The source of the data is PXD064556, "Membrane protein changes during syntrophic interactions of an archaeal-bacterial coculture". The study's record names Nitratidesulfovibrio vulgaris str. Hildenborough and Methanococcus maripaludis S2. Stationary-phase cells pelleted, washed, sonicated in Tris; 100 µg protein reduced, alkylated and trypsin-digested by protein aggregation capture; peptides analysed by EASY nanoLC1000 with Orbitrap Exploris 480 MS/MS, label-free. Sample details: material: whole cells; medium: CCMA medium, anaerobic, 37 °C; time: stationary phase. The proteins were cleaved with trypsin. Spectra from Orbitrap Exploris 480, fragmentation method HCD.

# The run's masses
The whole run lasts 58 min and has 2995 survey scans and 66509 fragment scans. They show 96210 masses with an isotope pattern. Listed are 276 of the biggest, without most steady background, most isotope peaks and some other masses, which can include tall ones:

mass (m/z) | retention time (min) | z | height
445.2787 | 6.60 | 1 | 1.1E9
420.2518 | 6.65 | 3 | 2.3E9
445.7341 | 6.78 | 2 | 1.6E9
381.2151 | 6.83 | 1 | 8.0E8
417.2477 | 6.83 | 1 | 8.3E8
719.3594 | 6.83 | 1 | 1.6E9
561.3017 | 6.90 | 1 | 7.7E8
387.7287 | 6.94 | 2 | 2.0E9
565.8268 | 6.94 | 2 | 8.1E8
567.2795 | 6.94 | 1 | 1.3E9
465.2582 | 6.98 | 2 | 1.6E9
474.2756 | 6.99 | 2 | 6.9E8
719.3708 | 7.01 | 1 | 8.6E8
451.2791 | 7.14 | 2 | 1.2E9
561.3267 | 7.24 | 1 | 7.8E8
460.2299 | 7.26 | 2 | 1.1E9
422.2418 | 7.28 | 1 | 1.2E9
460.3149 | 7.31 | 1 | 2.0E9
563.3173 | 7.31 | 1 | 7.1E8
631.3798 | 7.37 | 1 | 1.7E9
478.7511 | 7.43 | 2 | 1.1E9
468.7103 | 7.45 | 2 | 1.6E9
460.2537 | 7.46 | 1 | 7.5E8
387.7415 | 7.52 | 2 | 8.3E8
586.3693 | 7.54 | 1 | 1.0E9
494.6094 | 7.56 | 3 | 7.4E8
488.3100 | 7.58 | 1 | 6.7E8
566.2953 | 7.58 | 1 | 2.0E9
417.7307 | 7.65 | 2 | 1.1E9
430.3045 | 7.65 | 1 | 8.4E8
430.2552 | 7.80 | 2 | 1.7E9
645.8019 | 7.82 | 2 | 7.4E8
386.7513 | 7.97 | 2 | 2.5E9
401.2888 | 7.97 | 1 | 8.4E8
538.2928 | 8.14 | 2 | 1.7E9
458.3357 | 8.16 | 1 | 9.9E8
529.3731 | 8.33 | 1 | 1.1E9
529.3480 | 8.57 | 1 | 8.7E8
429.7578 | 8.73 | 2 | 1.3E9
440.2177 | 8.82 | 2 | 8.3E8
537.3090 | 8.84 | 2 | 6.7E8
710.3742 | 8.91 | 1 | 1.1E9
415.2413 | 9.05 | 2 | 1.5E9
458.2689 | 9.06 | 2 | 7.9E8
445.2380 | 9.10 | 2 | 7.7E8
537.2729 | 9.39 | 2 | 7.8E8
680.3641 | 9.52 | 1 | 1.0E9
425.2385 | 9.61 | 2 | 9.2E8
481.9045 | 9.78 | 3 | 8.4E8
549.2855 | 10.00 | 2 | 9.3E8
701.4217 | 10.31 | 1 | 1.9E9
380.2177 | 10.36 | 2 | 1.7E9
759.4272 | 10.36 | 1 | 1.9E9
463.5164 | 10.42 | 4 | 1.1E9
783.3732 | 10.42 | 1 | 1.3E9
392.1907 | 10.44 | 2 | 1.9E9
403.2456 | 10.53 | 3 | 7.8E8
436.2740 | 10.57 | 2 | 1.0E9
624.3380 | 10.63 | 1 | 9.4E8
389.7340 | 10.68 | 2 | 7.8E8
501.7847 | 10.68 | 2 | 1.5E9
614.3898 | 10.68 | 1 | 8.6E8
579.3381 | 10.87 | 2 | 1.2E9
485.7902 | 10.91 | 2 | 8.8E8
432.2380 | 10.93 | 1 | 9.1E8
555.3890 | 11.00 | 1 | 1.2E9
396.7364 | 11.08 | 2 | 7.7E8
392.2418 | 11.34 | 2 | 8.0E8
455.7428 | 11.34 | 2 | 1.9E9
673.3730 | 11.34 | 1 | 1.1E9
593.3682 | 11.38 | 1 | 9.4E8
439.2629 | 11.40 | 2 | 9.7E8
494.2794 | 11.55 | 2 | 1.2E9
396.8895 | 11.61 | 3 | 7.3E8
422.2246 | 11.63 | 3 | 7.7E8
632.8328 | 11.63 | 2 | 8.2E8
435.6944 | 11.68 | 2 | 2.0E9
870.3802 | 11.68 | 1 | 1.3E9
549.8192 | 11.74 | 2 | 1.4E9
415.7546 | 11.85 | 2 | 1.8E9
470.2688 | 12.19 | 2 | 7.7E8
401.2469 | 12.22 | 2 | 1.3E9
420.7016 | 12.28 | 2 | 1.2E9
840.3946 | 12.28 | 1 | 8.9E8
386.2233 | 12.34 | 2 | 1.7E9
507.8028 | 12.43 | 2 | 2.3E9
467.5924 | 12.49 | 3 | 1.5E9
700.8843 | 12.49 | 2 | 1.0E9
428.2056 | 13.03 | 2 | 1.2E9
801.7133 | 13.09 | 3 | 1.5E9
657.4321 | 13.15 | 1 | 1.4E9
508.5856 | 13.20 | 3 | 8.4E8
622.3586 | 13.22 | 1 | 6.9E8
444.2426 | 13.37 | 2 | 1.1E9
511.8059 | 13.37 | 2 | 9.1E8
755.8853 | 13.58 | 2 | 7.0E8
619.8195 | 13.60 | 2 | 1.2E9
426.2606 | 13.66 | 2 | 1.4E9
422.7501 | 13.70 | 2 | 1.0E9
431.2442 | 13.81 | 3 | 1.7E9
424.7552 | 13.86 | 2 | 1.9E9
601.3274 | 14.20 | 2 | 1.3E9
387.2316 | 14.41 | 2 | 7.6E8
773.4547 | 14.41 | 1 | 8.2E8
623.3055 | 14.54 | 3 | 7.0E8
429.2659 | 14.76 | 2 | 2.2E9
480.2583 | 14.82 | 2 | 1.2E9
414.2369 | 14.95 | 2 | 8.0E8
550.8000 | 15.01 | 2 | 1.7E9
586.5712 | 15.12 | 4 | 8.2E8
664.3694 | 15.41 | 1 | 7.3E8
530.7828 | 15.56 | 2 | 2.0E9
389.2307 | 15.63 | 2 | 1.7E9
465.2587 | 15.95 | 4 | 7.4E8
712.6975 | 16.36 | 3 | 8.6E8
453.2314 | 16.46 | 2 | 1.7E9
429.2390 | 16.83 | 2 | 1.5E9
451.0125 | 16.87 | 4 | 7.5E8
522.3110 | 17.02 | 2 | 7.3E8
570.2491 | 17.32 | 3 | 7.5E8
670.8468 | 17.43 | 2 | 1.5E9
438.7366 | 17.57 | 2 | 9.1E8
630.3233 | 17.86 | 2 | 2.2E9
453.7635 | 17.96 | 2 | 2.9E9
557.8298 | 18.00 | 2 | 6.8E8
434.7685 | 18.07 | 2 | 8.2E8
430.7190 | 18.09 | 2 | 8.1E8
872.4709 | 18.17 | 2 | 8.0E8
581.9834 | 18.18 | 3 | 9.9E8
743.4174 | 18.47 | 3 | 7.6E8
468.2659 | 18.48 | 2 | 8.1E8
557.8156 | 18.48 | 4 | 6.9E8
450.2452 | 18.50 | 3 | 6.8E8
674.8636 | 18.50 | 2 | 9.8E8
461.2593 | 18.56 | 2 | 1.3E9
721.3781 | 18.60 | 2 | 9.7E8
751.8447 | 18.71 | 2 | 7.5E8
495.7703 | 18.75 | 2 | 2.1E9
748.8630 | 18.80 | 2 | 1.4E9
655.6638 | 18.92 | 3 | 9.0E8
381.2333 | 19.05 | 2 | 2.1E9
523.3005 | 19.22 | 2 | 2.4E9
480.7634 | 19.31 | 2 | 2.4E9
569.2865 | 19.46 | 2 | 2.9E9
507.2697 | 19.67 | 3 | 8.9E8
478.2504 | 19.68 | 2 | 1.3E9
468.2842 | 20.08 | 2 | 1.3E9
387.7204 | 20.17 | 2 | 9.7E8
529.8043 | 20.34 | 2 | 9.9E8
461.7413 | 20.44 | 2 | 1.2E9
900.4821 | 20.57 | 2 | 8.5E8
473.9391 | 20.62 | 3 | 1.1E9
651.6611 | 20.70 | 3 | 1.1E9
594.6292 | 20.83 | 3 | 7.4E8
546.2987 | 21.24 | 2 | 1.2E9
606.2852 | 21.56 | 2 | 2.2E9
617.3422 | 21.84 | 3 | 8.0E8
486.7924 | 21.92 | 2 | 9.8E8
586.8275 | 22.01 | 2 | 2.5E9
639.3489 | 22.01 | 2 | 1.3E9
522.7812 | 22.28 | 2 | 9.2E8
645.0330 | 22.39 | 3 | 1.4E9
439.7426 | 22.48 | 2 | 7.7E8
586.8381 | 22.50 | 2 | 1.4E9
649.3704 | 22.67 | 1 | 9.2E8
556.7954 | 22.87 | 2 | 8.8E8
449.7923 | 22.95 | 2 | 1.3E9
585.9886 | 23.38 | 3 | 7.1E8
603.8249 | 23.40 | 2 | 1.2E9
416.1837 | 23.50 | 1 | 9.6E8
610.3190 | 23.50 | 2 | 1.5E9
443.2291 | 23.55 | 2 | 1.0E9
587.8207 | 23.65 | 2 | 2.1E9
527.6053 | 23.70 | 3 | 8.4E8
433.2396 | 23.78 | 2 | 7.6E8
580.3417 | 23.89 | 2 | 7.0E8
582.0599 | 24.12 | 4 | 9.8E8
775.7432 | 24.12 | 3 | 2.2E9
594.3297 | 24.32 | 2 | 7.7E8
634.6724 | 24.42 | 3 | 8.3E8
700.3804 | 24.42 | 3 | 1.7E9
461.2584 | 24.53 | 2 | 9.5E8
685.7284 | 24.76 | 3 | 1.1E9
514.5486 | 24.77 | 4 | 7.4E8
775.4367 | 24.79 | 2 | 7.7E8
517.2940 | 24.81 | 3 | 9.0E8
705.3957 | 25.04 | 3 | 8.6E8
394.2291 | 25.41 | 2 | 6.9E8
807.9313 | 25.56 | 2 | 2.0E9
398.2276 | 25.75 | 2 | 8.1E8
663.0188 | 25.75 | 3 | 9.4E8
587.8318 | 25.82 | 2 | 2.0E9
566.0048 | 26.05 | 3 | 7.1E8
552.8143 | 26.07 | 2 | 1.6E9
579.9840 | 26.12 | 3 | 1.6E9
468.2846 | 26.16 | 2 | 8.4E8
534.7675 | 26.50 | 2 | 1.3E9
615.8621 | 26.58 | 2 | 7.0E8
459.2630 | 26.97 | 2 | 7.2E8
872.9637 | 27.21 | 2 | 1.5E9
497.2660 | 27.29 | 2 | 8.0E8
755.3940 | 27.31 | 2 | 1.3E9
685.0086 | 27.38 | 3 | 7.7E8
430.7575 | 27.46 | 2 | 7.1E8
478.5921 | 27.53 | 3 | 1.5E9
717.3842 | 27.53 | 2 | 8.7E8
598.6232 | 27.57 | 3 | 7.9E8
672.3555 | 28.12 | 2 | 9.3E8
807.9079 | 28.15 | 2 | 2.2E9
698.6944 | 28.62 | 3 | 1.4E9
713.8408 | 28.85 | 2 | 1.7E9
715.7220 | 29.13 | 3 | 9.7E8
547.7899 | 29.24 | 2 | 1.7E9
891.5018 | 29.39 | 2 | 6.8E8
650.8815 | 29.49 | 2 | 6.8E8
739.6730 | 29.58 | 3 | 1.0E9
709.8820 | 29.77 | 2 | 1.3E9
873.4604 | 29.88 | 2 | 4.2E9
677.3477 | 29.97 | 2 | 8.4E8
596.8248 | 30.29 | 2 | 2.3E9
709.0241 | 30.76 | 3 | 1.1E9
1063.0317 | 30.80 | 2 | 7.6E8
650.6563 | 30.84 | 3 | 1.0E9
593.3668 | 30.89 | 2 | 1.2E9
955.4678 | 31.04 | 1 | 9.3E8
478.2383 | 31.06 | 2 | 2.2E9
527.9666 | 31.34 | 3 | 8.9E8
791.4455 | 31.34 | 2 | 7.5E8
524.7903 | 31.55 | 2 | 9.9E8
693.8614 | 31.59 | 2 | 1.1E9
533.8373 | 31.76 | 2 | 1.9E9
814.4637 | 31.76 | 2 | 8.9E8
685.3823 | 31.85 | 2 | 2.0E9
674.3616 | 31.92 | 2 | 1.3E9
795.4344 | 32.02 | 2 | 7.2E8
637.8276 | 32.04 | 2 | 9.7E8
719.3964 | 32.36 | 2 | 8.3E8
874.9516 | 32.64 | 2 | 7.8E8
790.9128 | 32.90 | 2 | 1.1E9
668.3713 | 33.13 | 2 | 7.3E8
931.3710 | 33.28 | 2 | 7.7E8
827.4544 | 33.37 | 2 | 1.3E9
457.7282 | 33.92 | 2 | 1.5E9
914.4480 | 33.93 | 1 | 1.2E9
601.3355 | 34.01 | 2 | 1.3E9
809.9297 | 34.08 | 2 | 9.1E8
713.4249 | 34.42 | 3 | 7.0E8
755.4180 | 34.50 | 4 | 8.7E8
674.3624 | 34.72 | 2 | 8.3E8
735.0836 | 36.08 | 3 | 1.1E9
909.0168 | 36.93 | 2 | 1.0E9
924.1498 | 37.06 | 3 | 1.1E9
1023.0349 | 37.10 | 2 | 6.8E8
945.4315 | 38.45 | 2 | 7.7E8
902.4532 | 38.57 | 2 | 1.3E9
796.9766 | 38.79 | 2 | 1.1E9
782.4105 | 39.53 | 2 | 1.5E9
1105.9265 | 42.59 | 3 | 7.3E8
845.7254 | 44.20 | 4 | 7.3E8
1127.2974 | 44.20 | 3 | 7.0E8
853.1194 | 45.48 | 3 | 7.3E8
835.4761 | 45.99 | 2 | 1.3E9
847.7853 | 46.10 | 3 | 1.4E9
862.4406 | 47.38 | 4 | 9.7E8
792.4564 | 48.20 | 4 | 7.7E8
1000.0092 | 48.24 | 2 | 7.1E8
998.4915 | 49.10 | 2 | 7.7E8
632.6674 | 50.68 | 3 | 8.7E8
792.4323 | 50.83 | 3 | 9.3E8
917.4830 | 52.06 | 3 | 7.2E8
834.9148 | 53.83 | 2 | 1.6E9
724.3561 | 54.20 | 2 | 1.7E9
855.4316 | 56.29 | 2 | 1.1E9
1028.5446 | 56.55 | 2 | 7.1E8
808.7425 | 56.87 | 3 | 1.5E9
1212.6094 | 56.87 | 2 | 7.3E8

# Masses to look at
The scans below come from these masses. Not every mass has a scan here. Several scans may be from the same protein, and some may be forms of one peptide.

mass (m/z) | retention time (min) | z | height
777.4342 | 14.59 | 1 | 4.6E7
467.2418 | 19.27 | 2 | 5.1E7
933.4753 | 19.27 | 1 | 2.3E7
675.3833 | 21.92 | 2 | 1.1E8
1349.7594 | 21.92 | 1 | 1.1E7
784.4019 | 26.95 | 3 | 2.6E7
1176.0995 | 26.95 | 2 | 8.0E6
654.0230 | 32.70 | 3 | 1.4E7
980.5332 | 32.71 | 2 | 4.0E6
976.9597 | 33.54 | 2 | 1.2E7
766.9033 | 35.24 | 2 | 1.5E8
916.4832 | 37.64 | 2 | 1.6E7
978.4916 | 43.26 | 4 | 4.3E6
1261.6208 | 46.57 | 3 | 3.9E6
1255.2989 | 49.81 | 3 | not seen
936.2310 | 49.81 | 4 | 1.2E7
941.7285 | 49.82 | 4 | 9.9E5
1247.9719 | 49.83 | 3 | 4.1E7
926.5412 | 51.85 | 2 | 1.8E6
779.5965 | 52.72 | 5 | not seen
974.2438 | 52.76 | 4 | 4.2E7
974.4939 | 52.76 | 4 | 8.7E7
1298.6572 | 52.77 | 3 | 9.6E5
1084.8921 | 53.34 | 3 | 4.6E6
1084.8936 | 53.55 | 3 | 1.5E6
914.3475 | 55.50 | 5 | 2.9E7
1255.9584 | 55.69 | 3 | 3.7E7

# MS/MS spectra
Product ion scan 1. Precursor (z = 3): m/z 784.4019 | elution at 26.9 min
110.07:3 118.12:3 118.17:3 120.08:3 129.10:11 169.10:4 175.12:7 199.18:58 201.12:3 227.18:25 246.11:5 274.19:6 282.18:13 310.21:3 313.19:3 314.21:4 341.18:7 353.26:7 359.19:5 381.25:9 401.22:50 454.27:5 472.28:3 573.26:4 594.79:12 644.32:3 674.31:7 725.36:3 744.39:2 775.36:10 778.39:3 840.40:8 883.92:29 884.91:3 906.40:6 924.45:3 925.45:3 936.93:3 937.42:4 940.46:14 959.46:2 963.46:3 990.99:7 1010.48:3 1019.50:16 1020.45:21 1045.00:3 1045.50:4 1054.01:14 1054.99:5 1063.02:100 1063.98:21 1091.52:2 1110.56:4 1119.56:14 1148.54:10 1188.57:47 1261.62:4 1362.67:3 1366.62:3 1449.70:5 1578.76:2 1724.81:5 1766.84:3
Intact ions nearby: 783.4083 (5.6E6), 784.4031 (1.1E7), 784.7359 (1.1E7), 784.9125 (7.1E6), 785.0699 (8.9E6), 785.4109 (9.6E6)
Candidate peptides: {"ILSGTISTESTLKNMTTGDPER": 0.99}
What each peak is:
175.12	y1
401.22	y3
573.26	y5
674.31	y6
775.36	y7
906.40	y8
1020.45	y9
1148.54	y10
1261.62	y11
1362.67	y12
1449.70	y13
725.36	y13++
1578.76	y14
840.40	y15++
1766.84	y16
883.92	y16++
940.46	y17++
990.99	y18++
1019.50	y19++
1063.02	y20++
1119.56	y21++
227.18	b2
314.21	b3
472.28	b5
1054.01	y20-H2O++
1110.56	y21-H2O++
454.27	b5-H2O
199.18	a2
778.39	prec-H2O+++
201.12	int LS
246.11	int SGT
359.19	int LSGT
Likely co-fragmented peptide: APLVPAGPYDAAGDVR, charge 2, m/z 784.91; its peaks: b2 169.10, y2 274.19, b3 282.18, b4 381.25, y9 963.46, y11 1091.52, y12 1188.57

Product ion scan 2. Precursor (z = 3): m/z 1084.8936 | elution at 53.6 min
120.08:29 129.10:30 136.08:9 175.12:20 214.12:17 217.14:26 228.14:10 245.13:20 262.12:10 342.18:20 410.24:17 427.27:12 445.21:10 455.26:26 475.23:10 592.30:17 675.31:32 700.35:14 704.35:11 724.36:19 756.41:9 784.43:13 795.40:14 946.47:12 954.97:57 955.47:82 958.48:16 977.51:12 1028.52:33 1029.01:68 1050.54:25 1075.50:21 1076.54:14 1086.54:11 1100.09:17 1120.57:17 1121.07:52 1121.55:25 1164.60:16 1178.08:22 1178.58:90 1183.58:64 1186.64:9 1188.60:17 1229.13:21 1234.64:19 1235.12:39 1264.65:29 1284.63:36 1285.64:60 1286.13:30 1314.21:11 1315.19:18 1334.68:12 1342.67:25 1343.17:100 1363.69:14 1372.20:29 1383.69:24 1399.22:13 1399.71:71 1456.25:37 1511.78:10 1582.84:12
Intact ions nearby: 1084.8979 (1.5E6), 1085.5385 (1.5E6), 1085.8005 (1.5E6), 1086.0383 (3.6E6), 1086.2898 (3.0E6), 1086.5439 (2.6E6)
Candidate peptides: {"GGVQLLDTIDALFPSPLDRPAWVDAEGNER as its M+1 isotope": 0.99}
What each peak is:
175.12	y1
475.23	y4
675.31	y6
445.21	y8++
1075.50	y9
700.35	y12++
954.97	y17++
1028.52	y18++
1120.57	y20++
1178.08	y21++
1234.64	y22++
1342.67	y24++
1399.22	y25++
214.12	b3
342.18	b4
455.26	b5
784.43	b8
946.47	y17-NH3++
1076.54	y19-NH3++
427.27	a5
120.08	Imm-F
955.47	y17++ iso1
1121.07	y20++ iso1
1178.58	y21++ iso1
1343.17	y24++ iso1
1399.71	y25++ iso1

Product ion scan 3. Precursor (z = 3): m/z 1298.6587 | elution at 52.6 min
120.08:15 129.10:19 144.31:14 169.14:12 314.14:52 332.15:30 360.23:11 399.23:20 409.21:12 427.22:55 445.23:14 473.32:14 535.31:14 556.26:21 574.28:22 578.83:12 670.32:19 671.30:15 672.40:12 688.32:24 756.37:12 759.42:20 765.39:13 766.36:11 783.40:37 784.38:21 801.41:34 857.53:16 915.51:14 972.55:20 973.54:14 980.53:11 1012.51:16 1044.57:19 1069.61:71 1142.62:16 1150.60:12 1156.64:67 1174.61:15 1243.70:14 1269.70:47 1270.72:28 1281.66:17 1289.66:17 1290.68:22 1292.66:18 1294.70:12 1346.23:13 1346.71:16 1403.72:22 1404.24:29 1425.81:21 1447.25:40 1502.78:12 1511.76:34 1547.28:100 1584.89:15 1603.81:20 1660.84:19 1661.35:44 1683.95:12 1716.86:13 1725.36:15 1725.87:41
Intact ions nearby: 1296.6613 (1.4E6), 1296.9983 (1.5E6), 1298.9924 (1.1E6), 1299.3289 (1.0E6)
Candidate peptides: {"ETTIENIAESDETLMEKYLEEGVLSPDELAAGLRK": 0.99}
What each peak is:
473.32	y4
857.53	y8
972.55	y9
1069.61	y10
535.31	y10++
1156.64	y11
578.83	y11++
1269.70	y12
1425.81	y14
980.53	y18++
1044.57	y19++
1174.61	y21++
1281.66	y23++
1346.23	y24++
1403.72	y25++
1447.25	y26++
1511.76	y27++
1547.28	y28++
1603.81	y29++
1660.84	y30++
1725.36	y31++
332.15	b3
445.23	b4
574.28	b5
688.32	b6
801.41	b7
129.10	y1-H2O
1502.78	y27-H2O++
1716.86	y31-NH3++
314.14	b3-H2O
427.22	b4-H2O
556.26	b5-H2O
670.32	b6-H2O
671.30	b6-NH3
783.40	b7-H2O
784.38	b7-NH3
1292.66	prec-H2O+++
399.23	int EGVL
1661.35	y30++ iso1
1725.87	y31++ iso1

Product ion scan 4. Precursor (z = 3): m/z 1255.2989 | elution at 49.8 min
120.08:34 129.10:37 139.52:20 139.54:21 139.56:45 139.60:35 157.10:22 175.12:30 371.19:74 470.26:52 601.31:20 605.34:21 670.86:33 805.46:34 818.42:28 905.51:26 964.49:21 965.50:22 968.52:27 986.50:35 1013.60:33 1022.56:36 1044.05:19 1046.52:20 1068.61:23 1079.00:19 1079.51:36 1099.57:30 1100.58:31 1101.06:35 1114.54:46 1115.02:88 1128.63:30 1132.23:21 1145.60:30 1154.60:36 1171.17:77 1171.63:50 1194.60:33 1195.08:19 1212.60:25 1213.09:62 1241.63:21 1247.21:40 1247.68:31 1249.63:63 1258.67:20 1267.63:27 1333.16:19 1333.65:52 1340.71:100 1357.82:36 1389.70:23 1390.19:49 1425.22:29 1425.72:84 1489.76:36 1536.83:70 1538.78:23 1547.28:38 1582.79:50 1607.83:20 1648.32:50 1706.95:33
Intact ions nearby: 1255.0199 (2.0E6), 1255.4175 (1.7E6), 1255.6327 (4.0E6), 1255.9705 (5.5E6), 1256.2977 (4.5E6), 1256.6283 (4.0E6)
Candidate peptides: {"GVVDVMADKALMFGENGAVTEAPVPDDLAEEVAILR + a sodium ion in place of a proton (+21.982 Da) (site open)": 0.40, "none of these": 0.60}
What each peak is:
175.12	y1
1013.60	y9
1128.63	y10
1340.71	y12
670.86	y12++
1536.83	y14
1607.83	y15
1044.05	y20++
1101.06	y21++
1267.63	y24++
1333.16	y25++
1389.70	y26++
1425.22	y27++
157.10	b2
371.19	b4
470.26	b5
601.31	b6
986.50	b10
1099.57	b11
1079.00	b21++
1114.54	b22++
1212.60	b24++
129.10	a2
1249.63	prec-NH3+++
120.08	Imm-F
1079.51	b21++ iso1
1100.58	b11 iso1
1333.65	y25++ iso1
1390.19	y26++ iso1
1425.72	y27++ iso1

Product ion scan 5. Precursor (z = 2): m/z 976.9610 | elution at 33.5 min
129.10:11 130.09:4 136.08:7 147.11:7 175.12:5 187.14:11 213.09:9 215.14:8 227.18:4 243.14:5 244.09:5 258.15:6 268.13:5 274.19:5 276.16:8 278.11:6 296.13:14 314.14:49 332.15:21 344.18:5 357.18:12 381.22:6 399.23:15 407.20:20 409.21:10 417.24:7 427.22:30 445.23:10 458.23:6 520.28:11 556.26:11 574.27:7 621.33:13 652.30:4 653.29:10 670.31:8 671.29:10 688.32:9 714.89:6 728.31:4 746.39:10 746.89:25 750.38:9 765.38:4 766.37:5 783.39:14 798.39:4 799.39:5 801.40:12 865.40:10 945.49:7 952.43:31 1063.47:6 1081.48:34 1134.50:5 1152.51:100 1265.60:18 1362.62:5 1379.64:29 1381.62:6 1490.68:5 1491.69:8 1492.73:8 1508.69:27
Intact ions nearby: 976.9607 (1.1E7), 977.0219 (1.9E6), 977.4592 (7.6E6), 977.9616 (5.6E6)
Against scan 3, this peptide measures about 1941.05 Da lighter. Recurring here: scan 3's b3, b4, b5, b6 and b7.
Candidate peptides: {"ETTIENIAESDETLMEK": 0.99}
What each peak is:
147.11	y1
276.16	y2
407.20	y3
520.28	y4
621.33	y5
750.38	y6
865.40	y7
952.43	y8
1081.48	y9
1152.51	y10
1265.60	y11
1379.64	y12
1508.69	y13
332.15	b3
445.23	b4
574.27	b5
688.32	b6
801.40	b7
129.10	y1-H2O
130.09	y1-NH3
258.15	y2-H2O
1063.47	y9-H2O
1134.50	y10-H2O
1362.62	y12-NH3
1490.68	y13-H2O
213.09	b2-H2O
314.14	b3-H2O
427.22	b4-H2O
556.26	b5-H2O
670.31	b6-H2O
671.29	b6-NH3
783.39	b7-H2O
417.24	a4
187.14	int TI-CO
215.14	int TI
243.14	int IE
244.09	int EN
344.18	int TIE
357.18	int IEN
458.23	int TIEN
1491.69	y13-H2O iso1

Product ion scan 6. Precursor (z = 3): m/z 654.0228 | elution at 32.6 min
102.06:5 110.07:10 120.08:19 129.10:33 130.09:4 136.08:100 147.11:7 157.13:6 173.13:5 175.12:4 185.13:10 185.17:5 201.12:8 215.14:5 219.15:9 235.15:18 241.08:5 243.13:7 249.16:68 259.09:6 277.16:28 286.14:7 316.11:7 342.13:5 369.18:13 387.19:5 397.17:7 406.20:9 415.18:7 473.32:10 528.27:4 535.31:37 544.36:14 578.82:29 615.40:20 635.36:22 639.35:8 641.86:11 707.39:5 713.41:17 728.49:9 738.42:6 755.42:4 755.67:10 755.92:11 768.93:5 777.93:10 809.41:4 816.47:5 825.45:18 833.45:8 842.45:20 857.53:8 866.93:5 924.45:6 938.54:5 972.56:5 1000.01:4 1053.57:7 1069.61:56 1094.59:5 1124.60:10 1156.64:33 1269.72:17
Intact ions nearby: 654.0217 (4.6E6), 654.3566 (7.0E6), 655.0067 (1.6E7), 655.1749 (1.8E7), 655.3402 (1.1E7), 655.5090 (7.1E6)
Relative to scan 3, the neutral mass is about 1933.91 Da lighter. Shared peaks include scan 3's y4, y8, y9, y10, y10++, y11, y11++ and y12.
Candidate peptides: {"YLEEGVLSPDELAAGLRK": 0.99}
What each peak is:
147.11	y1
473.32	y4
544.36	y5
615.40	y6
728.49	y7
857.53	y8
972.56	y9
1069.61	y10
535.31	y10++
1156.64	y11
578.82	y11++
1269.72	y12
635.36	y12++
713.41	y14++
777.93	y15++
842.45	y16++
277.16	b2
406.20	b3
129.10	y1-H2O
130.09	y1-NH3
768.93	y15-H2O++
833.45	y16-H2O++
249.16	a2
157.13	int LA-CO
173.13	int LS-CO
185.13	int LA
201.12	int LS
215.14	int LE-CO
241.08	int EE-H2O
243.13	int LE
259.09	int EE
286.14	int EGV
316.11	int EEG
342.13	int PDE
415.18	int EEGV
102.06	Imm-E
136.08	Imm-Y

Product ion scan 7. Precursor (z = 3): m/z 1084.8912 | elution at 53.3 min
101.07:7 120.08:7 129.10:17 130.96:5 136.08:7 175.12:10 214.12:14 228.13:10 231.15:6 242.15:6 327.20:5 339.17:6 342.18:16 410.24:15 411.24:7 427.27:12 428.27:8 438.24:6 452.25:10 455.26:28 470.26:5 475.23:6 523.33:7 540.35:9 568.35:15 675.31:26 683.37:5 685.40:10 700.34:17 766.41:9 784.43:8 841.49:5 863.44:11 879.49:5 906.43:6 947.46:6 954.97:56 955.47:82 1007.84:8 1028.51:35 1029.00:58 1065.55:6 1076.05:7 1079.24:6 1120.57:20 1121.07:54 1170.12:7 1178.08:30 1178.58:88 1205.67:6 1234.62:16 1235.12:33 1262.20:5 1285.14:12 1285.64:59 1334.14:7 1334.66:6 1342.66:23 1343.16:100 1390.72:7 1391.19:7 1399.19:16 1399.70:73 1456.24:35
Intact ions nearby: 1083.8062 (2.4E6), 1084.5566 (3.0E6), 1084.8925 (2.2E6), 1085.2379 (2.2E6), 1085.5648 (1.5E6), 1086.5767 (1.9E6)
Candidate peptides: {"GGVQLLDTIDALFPSPLDRPAWVDAEGNER as its M+1 isotope": 0.99}
What each peak is:
175.12	y1
475.23	y4
675.31	y6
1399.70	y12
700.34	y12++
906.43	y16++
954.97	y17++
1028.51	y18++
1120.57	y20++
1178.08	y21++
1234.62	y22++
1285.14	y23++
1342.66	y24++
1399.19	y25++
214.12	b3
342.18	b4
455.26	b5
568.35	b6
683.37	b7
784.43	b8
1076.05	y19-H2O++
1334.14	y24-NH3++
438.24	b5-NH3
766.41	b8-H2O
879.49	b9-H2O
1065.55	b11-H2O
427.27	a5
540.35	a6
470.26	int QLLD
101.07	Imm-Q
120.08	Imm-F
955.47	y17++ iso1
1029.00	y18++ iso1
1121.07	y20++ iso1
1178.58	y21++ iso1
1235.12	y22++ iso1
1285.64	y23++ iso1
1343.16	y24++ iso1

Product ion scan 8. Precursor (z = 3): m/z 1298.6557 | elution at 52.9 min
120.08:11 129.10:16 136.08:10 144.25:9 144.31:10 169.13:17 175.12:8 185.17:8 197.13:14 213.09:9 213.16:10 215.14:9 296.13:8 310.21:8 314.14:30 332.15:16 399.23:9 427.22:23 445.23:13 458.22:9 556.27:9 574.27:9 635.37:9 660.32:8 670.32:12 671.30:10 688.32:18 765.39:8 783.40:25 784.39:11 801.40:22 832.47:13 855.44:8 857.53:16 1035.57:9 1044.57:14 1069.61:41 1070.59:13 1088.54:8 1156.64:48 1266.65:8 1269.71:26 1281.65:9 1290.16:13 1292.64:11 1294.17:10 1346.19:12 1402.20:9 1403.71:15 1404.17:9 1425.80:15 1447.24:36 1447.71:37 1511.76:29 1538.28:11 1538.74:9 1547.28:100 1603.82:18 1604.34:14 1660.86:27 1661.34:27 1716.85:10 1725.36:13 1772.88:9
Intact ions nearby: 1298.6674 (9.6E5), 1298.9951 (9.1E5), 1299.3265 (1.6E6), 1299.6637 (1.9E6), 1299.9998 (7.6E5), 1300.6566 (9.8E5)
The same precursor as scan 3 and at about the same time. Shared peaks include that scan's y19++, y25++, y26++, y27++, y28++, y29++, y30++ and y31++.
Candidate peptides: {"ETTIENIAESDETLMEKYLEEGVLSPDELAAGLRK": 0.90}
What each peak is:
857.53	y8
1069.61	y10
1156.64	y11
1269.71	y12
635.37	y12++
1425.80	y14
1044.57	y19++
1346.19	y24++
1403.71	y25++
1447.24	y26++
1511.76	y27++
1547.28	y28++
1603.82	y29++
1660.86	y30++
1725.36	y31++
332.15	b3
445.23	b4
574.27	b5
688.32	b6
801.40	b7
129.10	y1-H2O
1035.57	y19-H2O++
1538.28	y28-H2O++
1538.74	y28-NH3++
1716.85	y31-NH3++
1772.88	y32-H2O++
213.09	b2-H2O
314.14	b3-H2O
427.22	b4-H2O
556.27	b5-H2O
670.32	b6-H2O
671.30	b6-NH3
783.40	b7-H2O
1404.17	b25-H2O++
660.32	a6
1292.64	prec-H2O+++
185.17	int VL-CO
197.13	int TI-H2O
213.16	int VL
215.14	int TI
399.23	int EGVL
458.22	int TIEN
136.08	Imm-Y

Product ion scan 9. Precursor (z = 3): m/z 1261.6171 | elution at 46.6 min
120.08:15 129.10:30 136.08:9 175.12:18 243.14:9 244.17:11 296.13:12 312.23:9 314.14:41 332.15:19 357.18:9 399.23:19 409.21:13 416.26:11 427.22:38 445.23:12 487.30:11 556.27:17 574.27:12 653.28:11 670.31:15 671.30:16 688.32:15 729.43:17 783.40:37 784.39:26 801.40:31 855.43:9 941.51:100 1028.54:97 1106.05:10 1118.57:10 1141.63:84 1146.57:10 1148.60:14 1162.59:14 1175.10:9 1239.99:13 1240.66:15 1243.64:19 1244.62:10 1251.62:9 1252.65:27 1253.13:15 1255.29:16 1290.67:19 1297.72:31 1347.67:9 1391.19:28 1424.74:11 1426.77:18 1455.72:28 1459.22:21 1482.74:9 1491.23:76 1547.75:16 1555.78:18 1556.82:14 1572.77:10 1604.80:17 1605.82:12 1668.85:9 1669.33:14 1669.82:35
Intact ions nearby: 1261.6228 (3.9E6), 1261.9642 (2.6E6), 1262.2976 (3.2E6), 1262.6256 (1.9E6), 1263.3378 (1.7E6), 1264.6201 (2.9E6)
Candidate peptides: {"ETTIENIAESDETLM[Oxidation]EKYLEEGVLSPDELAAGLR as its M+1 isotope": 0.99}
What each peak is:
175.12	y1
416.26	y4
487.30	y5
729.43	y7
941.51	y9
1028.54	y10
1141.63	y11
1297.72	y13
1426.77	y14
1555.78	y15
1118.57	y20++
1175.10	y21++
1347.67	y24++
1391.19	y25++
1455.72	y26++
1491.23	y27++
1547.75	y28++
1604.80	y29++
1669.33	y30++
332.15	b3
445.23	b4
574.27	b5
688.32	b6
801.40	b7
399.23	y4-NH3
1459.22	y27-CH4SO++
314.14	b3-H2O
427.22	b4-H2O
556.27	b5-H2O
670.31	b6-H2O
671.30	b6-NH3
783.40	b7-H2O
784.39	b7-NH3
855.43	b8-NH3
1255.29	prec-H2O+++
243.14	int IE
357.18	int IEN
136.08	Imm-Y
1669.82	y30++ iso1

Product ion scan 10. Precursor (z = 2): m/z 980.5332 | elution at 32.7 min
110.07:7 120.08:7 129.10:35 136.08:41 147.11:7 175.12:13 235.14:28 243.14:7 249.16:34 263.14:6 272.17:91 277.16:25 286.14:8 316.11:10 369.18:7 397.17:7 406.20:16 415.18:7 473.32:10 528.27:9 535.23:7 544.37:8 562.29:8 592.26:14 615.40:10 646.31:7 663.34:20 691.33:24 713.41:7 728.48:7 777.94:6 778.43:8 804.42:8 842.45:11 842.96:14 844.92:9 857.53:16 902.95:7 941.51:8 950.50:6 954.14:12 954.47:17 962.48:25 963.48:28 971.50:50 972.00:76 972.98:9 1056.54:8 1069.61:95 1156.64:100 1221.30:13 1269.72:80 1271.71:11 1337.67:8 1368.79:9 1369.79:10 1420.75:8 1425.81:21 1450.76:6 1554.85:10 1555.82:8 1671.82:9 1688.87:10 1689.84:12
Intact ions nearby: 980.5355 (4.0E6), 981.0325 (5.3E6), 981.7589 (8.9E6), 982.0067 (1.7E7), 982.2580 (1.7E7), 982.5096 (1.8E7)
Same neutral mass as scan 6, in a different charge state and at about the same time. Recurring here: scan 6's y7, y8, y10, y11, y12, y14++, y15++ and y16++.
Candidate peptides: {"YLEEGVLSPDELAAGLRK": 0.99}
What each peak is:
147.11	y1
473.32	y4
544.37	y5
615.40	y6
728.48	y7
857.53	y8
1069.61	y10
1156.64	y11
1269.72	y12
1368.79	y13
1425.81	y14
713.41	y14++
1554.85	y15
777.94	y15++
842.45	y16++
277.16	b2
406.20	b3
592.26	b5
691.33	b6
804.42	b7
129.10	y1-H2O
249.16	a2
663.34	a6
972.00	prec-NH3++
243.14	int LE
286.14	int EGV
316.11	int EEG
415.18	int EEGV
136.08	Imm-Y
778.43	y15++ iso1
1369.79	y13 iso1

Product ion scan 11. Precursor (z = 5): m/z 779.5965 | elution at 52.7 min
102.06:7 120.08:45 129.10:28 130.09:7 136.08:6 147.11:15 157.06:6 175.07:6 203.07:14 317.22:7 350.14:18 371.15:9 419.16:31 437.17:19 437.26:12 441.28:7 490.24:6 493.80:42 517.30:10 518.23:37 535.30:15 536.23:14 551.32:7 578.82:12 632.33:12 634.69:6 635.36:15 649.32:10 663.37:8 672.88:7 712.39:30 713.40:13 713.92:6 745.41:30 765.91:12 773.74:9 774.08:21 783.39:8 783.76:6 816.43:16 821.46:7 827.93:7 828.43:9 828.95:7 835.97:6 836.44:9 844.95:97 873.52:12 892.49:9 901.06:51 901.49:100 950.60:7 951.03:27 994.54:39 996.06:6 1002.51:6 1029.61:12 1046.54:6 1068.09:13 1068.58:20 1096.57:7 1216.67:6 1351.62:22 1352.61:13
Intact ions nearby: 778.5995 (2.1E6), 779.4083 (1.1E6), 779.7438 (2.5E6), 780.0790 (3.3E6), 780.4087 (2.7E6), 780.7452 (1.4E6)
Relative to scan 6, the neutral mass is about 1933.90 Da heavier. The peaks in common include that scan's y1, y10++, y11++, y12++ and y14++.
Candidate peptides: {"ETTIENIAESDETLMEKYLEEGVLSPDELAAGLRK": 0.60, "none of these": 0.40}
What each peak is:
147.11	y1
535.30	y10++
578.82	y11++
635.36	y12++
713.40	y14++
129.10	y1-H2O
130.09	y1-NH3
783.39	b7-H2O
102.06	a1
136.08	Imm-Y
Likely co-fragmented peptide: SDFSVIGTWKDDIKIDAEAVK, charge 3, m/z 779.74; its peaks: b2 203.07, y3 317.22, b3 350.14, y5 517.30, y6 632.33, b6 649.32, y7 745.41, b12 1351.62

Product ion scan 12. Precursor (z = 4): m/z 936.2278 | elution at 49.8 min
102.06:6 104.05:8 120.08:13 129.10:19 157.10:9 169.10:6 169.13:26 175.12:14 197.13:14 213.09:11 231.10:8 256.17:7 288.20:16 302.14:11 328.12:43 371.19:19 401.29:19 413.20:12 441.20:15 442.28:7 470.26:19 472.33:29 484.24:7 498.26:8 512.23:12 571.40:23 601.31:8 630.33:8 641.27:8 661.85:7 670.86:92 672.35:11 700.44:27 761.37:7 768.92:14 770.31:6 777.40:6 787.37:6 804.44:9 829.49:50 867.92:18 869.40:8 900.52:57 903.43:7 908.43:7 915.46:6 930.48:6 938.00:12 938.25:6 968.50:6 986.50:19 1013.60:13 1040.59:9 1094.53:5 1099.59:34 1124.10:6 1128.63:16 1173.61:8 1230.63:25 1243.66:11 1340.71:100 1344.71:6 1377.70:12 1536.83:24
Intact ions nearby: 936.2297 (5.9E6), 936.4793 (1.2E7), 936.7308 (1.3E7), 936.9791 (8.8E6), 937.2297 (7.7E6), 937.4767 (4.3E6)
Candidate peptides: {"GVVDVMADKALMFGENGAVTEAPVPDDLAEEVAILR": 0.99}
What each peak is:
175.12	y1
288.20	y2
401.29	y3
472.33	y4
571.40	y5
700.44	y6
829.49	y7
900.52	y8
1013.60	y9
1128.63	y10
1243.66	y11
1340.71	y12
670.86	y12++
1536.83	y14
768.92	y14++
804.44	y15++
157.10	b2
256.17	b3
371.19	b4
470.26	b5
601.31	b6
787.37	b8
915.46	b9
986.50	b10
1099.59	b11
1230.63	b12
1377.70	b13
867.92	b17++
903.43	b18++
661.85	y12-H2O++
968.50	b10-H2O
1094.53	b22-H2O++
129.10	a2
169.10	int AP
169.13	int PV-CO
197.13	int PV
213.09	int PD
231.10	int TE
302.14	int TEA
328.12	int PDD
441.20	int PDDL
512.23	int PDDLA
102.06	Imm-E
104.05	Imm-M
120.08	Imm-F

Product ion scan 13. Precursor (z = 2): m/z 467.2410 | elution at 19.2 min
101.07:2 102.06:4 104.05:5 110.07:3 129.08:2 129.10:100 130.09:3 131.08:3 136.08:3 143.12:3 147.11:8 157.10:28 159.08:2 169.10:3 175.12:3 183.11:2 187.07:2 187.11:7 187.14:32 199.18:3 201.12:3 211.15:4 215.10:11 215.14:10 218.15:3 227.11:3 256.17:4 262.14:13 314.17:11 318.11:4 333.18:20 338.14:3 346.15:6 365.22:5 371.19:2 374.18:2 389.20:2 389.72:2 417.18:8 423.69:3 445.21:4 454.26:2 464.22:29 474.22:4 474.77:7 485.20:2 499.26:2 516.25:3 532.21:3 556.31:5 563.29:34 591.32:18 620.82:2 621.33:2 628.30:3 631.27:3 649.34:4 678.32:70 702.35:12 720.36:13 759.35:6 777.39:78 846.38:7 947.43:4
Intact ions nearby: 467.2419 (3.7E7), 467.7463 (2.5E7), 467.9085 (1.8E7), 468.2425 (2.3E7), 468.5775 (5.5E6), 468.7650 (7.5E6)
Against scan 12, the neutral mass is about 2808.41 Da lighter. Recurring here: that scan's b2, b3 and b4.
Candidate peptides: {"GVVDVMADK": 0.99}
What each peak is:
147.11	y1
262.14	y2
333.18	y3
464.22	y4
563.29	y5
678.32	y6
777.39	y7
389.20	y7++
157.10	b2
256.17	b3
371.19	b4
130.09	y1-NH3
129.10	a2
159.08	int AD-CO
187.07	int AD
187.11	int VD-CO
215.10	int VD
314.17	int VVD
318.11	int MAD
346.15	int DVM
445.21	int VDVM
104.05	Imm-M
Likely co-fragmented peptide: EVLLTSMESHQK, charge 3, m/z 467.91; its peaks: y4 499.26, y6 759.35, y7 846.38, y8 947.43

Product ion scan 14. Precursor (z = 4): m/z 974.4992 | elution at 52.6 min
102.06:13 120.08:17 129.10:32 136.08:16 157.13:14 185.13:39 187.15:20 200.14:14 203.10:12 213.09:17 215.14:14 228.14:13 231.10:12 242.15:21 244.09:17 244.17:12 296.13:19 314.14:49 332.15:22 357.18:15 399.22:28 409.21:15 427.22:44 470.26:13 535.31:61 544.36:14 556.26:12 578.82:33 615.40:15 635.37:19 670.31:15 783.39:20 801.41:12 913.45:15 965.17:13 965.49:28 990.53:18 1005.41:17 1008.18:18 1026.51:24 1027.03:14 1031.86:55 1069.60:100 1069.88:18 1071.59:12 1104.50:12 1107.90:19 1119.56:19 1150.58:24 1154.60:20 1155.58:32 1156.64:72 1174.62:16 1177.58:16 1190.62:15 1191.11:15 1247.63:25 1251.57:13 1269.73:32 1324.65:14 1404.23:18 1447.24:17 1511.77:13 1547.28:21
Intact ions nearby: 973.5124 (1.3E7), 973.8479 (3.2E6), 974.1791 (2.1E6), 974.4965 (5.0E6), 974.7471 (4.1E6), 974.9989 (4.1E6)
Candidate peptides: {"ETTIENIAESDETLMEKYLEEGVLSPDELAAGLRK as its M+1 isotope": 0.90}
What each peak is:
544.36	y5
615.40	y6
1069.60	y10
535.31	y10++
1156.64	y11
578.82	y11++
1269.73	y12
635.37	y12++
1174.62	y21++
1447.24	y26++
965.17	y26+++
1511.77	y27++
1008.18	y27+++
1547.28	y28++
1031.86	y28+++
1150.58	y31+++
231.10	b2
332.15	b3
801.41	b7
129.10	y1-H2O
200.14	y3-NH3++
213.09	b2-H2O
314.14	b3-H2O
427.22	b4-H2O
556.26	b5-H2O
670.31	b6-H2O
783.39	b7-H2O
102.06	a1
203.10	a2
157.13	int IA-CO
185.13	int IA
187.15	int TI-CO
215.14	int TI
228.14	int NI
242.15	int AGL
244.09	int EN
357.18	int IEN
399.22	int EGVL
470.26	int IENI
136.08	Imm-Y

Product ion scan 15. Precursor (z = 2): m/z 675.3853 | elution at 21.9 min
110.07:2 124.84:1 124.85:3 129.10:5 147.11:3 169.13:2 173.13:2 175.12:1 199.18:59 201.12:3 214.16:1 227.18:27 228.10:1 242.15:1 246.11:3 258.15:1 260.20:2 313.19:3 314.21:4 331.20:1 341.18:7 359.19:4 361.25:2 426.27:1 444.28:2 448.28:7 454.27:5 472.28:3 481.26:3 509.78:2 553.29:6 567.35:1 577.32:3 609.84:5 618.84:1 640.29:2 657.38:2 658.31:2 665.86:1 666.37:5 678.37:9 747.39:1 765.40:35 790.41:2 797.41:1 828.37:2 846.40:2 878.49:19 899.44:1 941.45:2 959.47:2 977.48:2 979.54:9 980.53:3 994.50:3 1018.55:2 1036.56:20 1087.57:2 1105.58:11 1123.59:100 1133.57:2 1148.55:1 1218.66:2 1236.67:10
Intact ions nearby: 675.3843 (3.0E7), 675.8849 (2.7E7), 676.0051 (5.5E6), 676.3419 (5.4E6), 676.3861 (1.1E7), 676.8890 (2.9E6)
Relative to scan 1, the neutral mass is about 1001.43 Da lighter. Recurring here: scan 1's b2, b3 and b5. Moved by the same mass: scan 1's y10 to 147.11 (y1 here), y11 to 260.20 (y2 here), y12 to 361.25 (y3 here), y13 to 448.28 (y4 here), y14 to 577.32 (y5 here).
Candidate peptides: {"ILSGTISTESTLK": 0.99}
What each peak is:
147.11	y1
260.20	y2
361.25	y3
448.28	y4
577.32	y5
678.37	y6
765.40	y7
878.49	y8
979.54	y9
1036.56	y10
1123.59	y11
1236.67	y12
618.84	y12++
227.18	b2
314.21	b3
472.28	b5
129.10	y1-H2O
747.39	y7-H2O
481.26	y9-H2O++
1018.55	y10-H2O
509.78	y10-H2O++
1105.58	y11-H2O
553.29	y11-H2O++
1218.66	y12-H2O
609.84	y12-H2O++
454.27	b5-H2O
567.35	b6-H2O
199.18	a2
444.28	a5
666.37	prec-H2O++
173.13	int LS-CO
201.12	int LS
228.10	int SGT-H2O
246.11	int SGT
258.15	int LSG
359.19	int LSGT

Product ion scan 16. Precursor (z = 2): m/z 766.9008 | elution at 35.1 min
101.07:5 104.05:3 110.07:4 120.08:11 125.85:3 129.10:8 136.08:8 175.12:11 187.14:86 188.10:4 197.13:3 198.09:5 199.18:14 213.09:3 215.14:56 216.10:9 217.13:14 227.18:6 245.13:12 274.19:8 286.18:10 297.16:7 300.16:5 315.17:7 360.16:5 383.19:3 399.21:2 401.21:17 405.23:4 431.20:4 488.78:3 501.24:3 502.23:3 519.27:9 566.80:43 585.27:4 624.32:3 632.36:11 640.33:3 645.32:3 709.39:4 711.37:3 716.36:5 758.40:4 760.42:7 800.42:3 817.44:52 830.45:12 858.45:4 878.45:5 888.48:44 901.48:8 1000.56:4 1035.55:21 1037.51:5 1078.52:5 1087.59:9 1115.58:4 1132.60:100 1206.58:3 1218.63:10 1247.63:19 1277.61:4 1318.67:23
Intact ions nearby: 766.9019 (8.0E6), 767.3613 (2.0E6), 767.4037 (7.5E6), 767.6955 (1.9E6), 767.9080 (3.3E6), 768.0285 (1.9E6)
Candidate peptides: {"TLADPFAGQLNMVR": 0.99}
What each peak is:
175.12	y1
274.19	y2
405.23	y3
519.27	y4
632.36	y5
760.42	y6
817.44	y7
888.48	y8
1035.55	y9
1132.60	y10
566.80	y10++
1247.63	y11
624.32	y11++
1318.67	y12
215.14	b2
286.18	b3
401.21	b4
645.32	b6
716.36	b7
800.42	y7-NH3
1115.58	y10-NH3
197.13	b2-H2O
383.19	b4-H2O
187.14	a2
758.40	prec-NH3++
213.09	int DP
217.13	int PF-CO
245.13	int PF
300.16	int LAD
360.16	int DPF
431.20	int ADPF
501.24	int PFAGQ
101.07	Imm-Q
104.05	Imm-M
120.08	Imm-F
Likely co-fragmented peptide: IIGDNTDMYAQGYFAYDSKK, charge 3, m/z 767.36; its peaks: b2 227.18, y5 640.33, y6 711.37, y9 1078.52, y10 1206.58, y11 1277.61

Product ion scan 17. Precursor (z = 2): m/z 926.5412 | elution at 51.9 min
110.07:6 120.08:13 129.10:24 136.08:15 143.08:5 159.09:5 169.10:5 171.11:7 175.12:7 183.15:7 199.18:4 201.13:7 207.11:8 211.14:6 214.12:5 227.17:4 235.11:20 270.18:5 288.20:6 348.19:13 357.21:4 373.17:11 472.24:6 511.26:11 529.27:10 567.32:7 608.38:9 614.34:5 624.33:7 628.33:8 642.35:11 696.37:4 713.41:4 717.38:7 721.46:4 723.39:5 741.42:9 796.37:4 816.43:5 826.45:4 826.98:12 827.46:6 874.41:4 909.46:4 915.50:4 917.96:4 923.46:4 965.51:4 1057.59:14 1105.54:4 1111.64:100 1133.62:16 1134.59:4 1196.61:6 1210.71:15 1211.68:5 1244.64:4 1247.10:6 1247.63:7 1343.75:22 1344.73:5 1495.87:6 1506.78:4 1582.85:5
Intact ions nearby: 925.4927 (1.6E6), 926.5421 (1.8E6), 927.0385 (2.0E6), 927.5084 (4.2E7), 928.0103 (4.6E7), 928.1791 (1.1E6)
Candidate peptides: {"GVLSGDLVPVVVAAALEDK": 0.90}
What each peak is:
717.38	y7
816.43	y8
915.50	y9
1111.64	y11
1210.71	y12
1582.85	y16
270.18	b3
357.21	b4
529.27	b6
642.35	b7
741.42	b8
373.17	y3-H2O
628.33	y6-H2O
511.26	b6-H2O
624.33	b7-H2O
723.39	b8-H2O
129.10	a2
143.08	int AA
171.11	int VA
201.13	int LS
214.12	int AAA

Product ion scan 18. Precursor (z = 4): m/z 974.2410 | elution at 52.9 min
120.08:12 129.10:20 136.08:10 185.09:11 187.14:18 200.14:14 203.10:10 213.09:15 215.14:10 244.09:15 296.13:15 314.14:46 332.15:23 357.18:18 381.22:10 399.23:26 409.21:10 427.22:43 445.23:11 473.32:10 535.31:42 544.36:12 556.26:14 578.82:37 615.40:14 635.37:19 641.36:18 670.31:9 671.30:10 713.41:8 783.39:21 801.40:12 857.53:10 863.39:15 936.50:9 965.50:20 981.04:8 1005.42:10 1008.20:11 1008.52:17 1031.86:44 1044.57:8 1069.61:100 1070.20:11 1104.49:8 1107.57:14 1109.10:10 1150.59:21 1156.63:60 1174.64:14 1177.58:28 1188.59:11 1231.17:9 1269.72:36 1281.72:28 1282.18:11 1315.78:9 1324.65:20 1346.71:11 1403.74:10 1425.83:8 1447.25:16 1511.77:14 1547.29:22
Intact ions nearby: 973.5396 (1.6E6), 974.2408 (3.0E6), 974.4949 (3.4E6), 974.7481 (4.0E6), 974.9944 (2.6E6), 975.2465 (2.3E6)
Same neutral mass as scan 8, at another charge and at about the same time. Recurring here: scan 8's y12, y12++, y14, y19++, y25++, y26++, y27++ and y28++.
Candidate peptides: {"ETTIENIAESDETLMEKYLEEGVLSPDELAAGLRK": 0.99}
What each peak is:
473.32	y4
544.36	y5
615.40	y6
857.53	y8
1069.61	y10
535.31	y10++
1156.63	y11
578.82	y11++
1269.72	y12
635.37	y12++
1425.83	y14
713.41	y14++
1044.57	y19++
1109.10	y20++
1174.64	y21++
1231.17	y22++
1403.74	y25++
1447.25	y26++
1511.77	y27++
1008.20	y27+++
1547.29	y28++
1031.86	y28+++
1107.57	y30+++
1150.59	y31+++
332.15	b3
445.23	b4
801.40	b7
129.10	y1-H2O
200.14	y3-NH3++
213.09	b2-H2O
314.14	b3-H2O
427.22	b4-H2O
556.26	b5-H2O
670.31	b6-H2O
671.30	b6-NH3
783.39	b7-H2O
203.10	a2
185.09	int SP
187.14	int TI-CO
215.14	int TI
244.09	int EN
357.18	int IEN
399.23	int EGVL
136.08	Imm-Y

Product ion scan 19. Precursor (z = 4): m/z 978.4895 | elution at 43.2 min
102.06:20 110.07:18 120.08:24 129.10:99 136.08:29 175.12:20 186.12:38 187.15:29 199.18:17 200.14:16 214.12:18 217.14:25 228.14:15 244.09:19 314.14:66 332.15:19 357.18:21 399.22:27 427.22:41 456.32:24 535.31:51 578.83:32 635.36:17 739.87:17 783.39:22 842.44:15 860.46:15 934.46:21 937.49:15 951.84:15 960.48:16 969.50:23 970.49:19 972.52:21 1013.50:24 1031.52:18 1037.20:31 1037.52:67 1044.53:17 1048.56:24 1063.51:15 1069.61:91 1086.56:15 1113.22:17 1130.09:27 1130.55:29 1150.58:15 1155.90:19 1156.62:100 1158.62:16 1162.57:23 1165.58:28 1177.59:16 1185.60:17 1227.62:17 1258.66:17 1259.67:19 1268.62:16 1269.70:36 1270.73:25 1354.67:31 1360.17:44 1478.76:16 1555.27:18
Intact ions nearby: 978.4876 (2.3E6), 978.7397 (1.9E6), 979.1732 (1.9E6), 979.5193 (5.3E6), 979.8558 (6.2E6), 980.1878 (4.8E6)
Candidate peptides: {"ETTIENIAESDETLM[Oxidation]EKYLEEGVLSPDELAAGLRK as its M+1 isotope": 0.85, "none of these": 0.15}
What each peak is:
1069.61	y10
535.31	y10++
1156.62	y11
578.83	y11++
1269.70	y12
635.36	y12++
842.44	y16++
970.49	y26+++
1013.50	y27+++
1555.27	y28++
1037.20	y28+++
1155.90	y31+++
332.15	b3
129.10	y1-H2O
200.14	y3-NH3++
314.14	b3-H2O
427.22	b4-H2O
783.39	b7-H2O
102.06	a1
357.18	int IEN
136.08	Imm-Y

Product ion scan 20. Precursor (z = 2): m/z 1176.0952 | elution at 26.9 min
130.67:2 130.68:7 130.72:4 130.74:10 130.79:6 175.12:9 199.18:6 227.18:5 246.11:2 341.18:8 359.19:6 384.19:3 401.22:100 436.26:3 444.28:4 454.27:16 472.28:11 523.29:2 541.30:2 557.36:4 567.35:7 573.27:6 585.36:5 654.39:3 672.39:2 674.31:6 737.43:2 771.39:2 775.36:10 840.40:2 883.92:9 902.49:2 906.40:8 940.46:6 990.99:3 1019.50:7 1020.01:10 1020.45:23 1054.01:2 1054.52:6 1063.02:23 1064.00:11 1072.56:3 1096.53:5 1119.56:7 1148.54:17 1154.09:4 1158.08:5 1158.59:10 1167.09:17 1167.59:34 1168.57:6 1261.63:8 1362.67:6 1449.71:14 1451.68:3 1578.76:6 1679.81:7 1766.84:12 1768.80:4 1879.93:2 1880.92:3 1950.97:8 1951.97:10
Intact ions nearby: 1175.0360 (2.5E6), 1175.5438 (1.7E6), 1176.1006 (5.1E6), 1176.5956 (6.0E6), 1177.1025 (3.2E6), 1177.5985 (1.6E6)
Same neutral mass as scan 1, in a different charge state and at about the same time. Shared peaks include that scan's y15++, y16, y16++, y17++, y18++, y19++, y20++ and y21++.
Candidate peptides: {"ILSGTISTESTLKNMTTGDPER": 0.99}
What each peak is:
175.12	y1
401.22	y3
573.27	y5
674.31	y6
775.36	y7
906.40	y8
1020.45	y9
1148.54	y10
1261.63	y11
1362.67	y12
1449.71	y13
1578.76	y14
1679.81	y15
840.40	y15++
1766.84	y16
883.92	y16++
1879.93	y17
940.46	y17++
990.99	y18++
1019.50	y19++
1063.02	y20++
1119.56	y21++
227.18	b2
472.28	b5
585.36	b6
672.39	b7
902.49	b9
1950.97	b19
384.19	y3-NH3
1054.01	y20-H2O++
454.27	b5-H2O
567.35	b6-H2O
654.39	b7-H2O
1072.56	b11-H2O
199.18	a2
444.28	a5
1167.09	prec-H2O++
1167.59	prec-NH3++
246.11	int SGT
359.19	int LSGT
1880.92	y17 iso1
1951.97	b19 iso1

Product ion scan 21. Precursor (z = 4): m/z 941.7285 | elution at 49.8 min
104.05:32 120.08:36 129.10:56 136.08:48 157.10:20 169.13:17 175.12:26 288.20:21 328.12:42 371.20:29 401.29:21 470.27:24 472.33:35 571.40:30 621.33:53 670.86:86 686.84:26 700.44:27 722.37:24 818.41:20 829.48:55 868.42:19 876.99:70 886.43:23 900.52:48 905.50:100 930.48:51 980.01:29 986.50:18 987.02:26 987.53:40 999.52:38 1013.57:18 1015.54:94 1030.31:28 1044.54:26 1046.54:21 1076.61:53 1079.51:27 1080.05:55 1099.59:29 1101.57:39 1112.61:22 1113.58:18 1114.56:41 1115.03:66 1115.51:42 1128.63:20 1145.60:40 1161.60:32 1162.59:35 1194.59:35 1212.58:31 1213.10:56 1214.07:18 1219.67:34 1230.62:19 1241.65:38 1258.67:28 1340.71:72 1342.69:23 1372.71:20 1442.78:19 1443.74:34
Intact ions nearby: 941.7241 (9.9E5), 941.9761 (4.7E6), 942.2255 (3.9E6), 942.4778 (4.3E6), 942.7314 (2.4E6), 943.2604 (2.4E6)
Against scan 12, the neutral mass is about 22.00 Da heavier. Recurring here: that scan's y4, y5, y6, y7, y8, y10, y12 and y12++.
Candidate peptides: {"GVVDVMADKALMFGENGAVTEAPVPDDLAEEVAILR and a sodium ion in place of a proton (+21.982 Da), position not fixed by the fragments": 0.90}
What each peak is:
175.12	y1
288.20	y2
401.29	y3
472.33	y4
571.40	y5
700.44	y6
829.48	y7
900.52	y8
1128.63	y10
1340.71	y12
670.86	y12++
930.48	y17++
980.01	y18++
1015.54	y19++
157.10	b2
371.20	b4
470.27	b5
986.50	b10
1099.59	b11
1230.62	b12
1212.58	b24++
129.10	a2
328.12	int PDD
104.05	Imm-M
120.08	Imm-F

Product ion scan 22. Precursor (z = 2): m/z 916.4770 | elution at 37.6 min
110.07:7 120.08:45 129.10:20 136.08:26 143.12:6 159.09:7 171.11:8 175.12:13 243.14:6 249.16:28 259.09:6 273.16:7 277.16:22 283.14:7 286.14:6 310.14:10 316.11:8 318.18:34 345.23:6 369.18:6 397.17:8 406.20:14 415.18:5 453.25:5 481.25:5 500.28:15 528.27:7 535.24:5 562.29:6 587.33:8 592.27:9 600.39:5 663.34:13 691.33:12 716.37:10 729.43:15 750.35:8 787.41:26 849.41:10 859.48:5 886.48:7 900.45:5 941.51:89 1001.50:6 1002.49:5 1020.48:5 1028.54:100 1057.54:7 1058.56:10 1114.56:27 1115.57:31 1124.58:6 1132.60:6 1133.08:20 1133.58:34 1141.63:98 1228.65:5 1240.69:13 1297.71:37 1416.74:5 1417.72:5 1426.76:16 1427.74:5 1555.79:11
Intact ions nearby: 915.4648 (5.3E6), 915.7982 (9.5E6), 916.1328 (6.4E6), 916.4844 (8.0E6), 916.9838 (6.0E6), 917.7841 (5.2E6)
Compared with scan 6, the neutral mass is about 128.11 Da lighter. Shared peaks include that scan's b2 and b3. Shifted by that mass: scan 6's y7 to 600.39 (y6 here), y8 to 729.43 (y7 here), y10 to 941.51 (y9 here), y11 to 1028.54 (y10 here), y12 to 1141.63 (y11 here).
Candidate peptides: {"YLEEGVLSPDELAAGLR": 0.99}
What each peak is:
175.12	y1
345.23	y3
600.39	y6
729.43	y7
941.51	y9
1028.54	y10
1141.63	y11
1240.69	y12
1297.71	y13
1426.76	y14
1555.79	y15
277.16	b2
406.20	b3
535.24	b4
592.27	b5
691.33	b6
249.16	a2
663.34	a6
243.14	int LE
259.09	int EE
286.14	int EGV
316.11	int EEG
415.18	int EEGV
136.08	Imm-Y
Likely co-fragmented peptide: GLFYPPDPGSQAVSTLGGNVAENAGGLR, charge 3, m/z 915.46; its peaks: b2 171.11, b3 318.18, b4 481.25, y6 587.33, y7 716.37, y8 787.41, y9 886.48, y11 1057.54, y12 1114.56

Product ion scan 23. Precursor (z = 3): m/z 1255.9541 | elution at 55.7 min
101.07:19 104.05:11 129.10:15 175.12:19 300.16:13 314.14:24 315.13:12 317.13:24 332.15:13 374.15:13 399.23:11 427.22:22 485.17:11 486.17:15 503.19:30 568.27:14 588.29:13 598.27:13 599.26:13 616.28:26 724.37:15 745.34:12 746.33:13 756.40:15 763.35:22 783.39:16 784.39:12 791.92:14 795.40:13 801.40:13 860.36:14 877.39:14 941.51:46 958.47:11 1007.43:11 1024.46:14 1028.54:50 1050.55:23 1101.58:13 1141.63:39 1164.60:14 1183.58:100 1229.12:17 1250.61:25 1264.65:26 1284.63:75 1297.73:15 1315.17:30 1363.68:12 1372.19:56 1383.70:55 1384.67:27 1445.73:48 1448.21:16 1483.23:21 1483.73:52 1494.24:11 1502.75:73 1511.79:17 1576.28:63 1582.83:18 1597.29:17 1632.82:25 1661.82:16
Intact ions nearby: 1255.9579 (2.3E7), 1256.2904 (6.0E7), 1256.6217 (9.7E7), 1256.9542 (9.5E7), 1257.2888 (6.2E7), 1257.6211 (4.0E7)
Relative to scan 18, the neutral mass is about 128.09 Da lighter. Recurring here: scan 18's b3 and b7. Shifted by that mass, divided by the ion's charge: scan 18's y10 to 941.51 (y9 here), y11 to 1028.54 (y10 here), y12 to 1141.63 (y11 here), y14 to 1297.73 (y13 here), y28++ to 1483.23 (y27++ here).
Candidate peptides: {"ETTIENIAESDETLMEKYLEEGVLSPDELAAGLR": 0.60, "none of these": 0.40}
What each peak is:
175.12	y1
941.51	y9
1028.54	y10
1141.63	y11
1297.73	y13
1483.23	y27++
332.15	b3
801.40	b7
314.14	b3-H2O
427.22	b4-H2O
783.39	b7-H2O
399.23	int EGVL
104.05	Imm-M
1483.73	y27++ iso1

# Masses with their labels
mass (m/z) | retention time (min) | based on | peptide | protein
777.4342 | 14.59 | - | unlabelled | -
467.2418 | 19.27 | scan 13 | GVVDVMADK | Elongation factor G (Q72DP8)
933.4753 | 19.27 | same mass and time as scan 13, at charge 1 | GVVDVMADK | Elongation factor G (Q72DP8)
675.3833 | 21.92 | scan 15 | ILSGTISTESTLK | Elongation factor G (Q72DP8)
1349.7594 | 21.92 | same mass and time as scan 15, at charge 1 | ILSGTISTESTLK | Elongation factor G (Q72DP8)
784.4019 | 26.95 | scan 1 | ILSGTISTESTLKNMTTGDPER | Elongation factor G (Q72DP8)
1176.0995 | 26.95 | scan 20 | ILSGTISTESTLKNMTTGDPER | Elongation factor G (Q72DP8)
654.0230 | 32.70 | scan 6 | YLEEGVLSPDELAAGLRK | Elongation factor G (Q72DP8)
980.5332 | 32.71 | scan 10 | YLEEGVLSPDELAAGLRK | Elongation factor G (Q72DP8)
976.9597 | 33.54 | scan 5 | ETTIENIAESDETLMEK | Elongation factor G (Q72DP8)
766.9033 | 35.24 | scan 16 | TLADPFAGQLNMVR | Elongation factor G (Q72DP8)
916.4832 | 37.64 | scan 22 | YLEEGVLSPDELAAGLR | Elongation factor G (Q72DP8)
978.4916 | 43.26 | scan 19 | ETTIENIAESDETLM[Oxidation]EKYLEEGVLSPDELAAGLRK as its M+1 isotope | Elongation factor G (Q72DP8)
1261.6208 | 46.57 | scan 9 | ETTIENIAESDETLM[Oxidation]EKYLEEGVLSPDELAAGLR as its M+1 isotope | Elongation factor G (Q72DP8)
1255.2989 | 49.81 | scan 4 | GVVDVMADKALMFGENGAVTEAPVPDDLAEEVAILR and a sodium ion in place of a proton (+21.982 Da), position not fixed by the fragments (only a guess) | Elongation factor G (Q72DP8), if the peptide is right
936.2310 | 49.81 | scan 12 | GVVDVMADKALMFGENGAVTEAPVPDDLAEEVAILR | Elongation factor G (Q72DP8)
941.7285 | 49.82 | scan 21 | GVVDVMADKALMFGENGAVTEAPVPDDLAEEVAILR, carrying a sodium ion in place of a proton (+21.982 Da) at an undetermined site | Elongation factor G (Q72DP8)
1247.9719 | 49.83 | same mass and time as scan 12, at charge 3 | GVVDVMADKALMFGENGAVTEAPVPDDLAEEVAILR | Elongation factor G (Q72DP8)
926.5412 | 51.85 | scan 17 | GVLSGDLVPVVVAAALEDK | Elongation factor G (Q72DP8)
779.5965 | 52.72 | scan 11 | ETTIENIAESDETLMEKYLEEGVLSPDELAAGLRK (uncertain) | Elongation factor G (Q72DP8), if the peptide is right
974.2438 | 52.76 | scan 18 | ETTIENIAESDETLMEKYLEEGVLSPDELAAGLRK | Elongation factor G (Q72DP8)
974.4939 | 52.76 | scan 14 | ETTIENIAESDETLMEKYLEEGVLSPDELAAGLRK as its M+1 isotope | Elongation factor G (Q72DP8)
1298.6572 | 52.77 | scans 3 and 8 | ETTIENIAESDETLMEKYLEEGVLSPDELAAGLRK | Elongation factor G (Q72DP8)
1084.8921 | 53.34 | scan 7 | GGVQLLDTIDALFPSPLDRPAWVDAEGNER as its M+1 isotope | Elongation factor G (Q72DP8)
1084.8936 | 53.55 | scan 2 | GGVQLLDTIDALFPSPLDRPAWVDAEGNER as its M+1 isotope | Elongation factor G (Q72DP8)
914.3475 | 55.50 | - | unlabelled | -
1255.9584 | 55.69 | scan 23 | ETTIENIAESDETLMEKYLEEGVLSPDELAAGLR (uncertain) | Elongation factor G (Q72DP8), if the peptide is right

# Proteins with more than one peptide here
- Scans 1, 2, 3, 5, 6, 7, 8, 9, 10, 12, 13, 14, 15, 16, 17, 18, 19, 20, 21 and 22: 12 peptides of Elongation factor G (DVU_0881, Q72DP8, Nitratidesulfovibrio vulgaris). These scans cover residues 172-291 and 306-341 of its 688 residues. Scans 4, 11 and 23 may belong here too.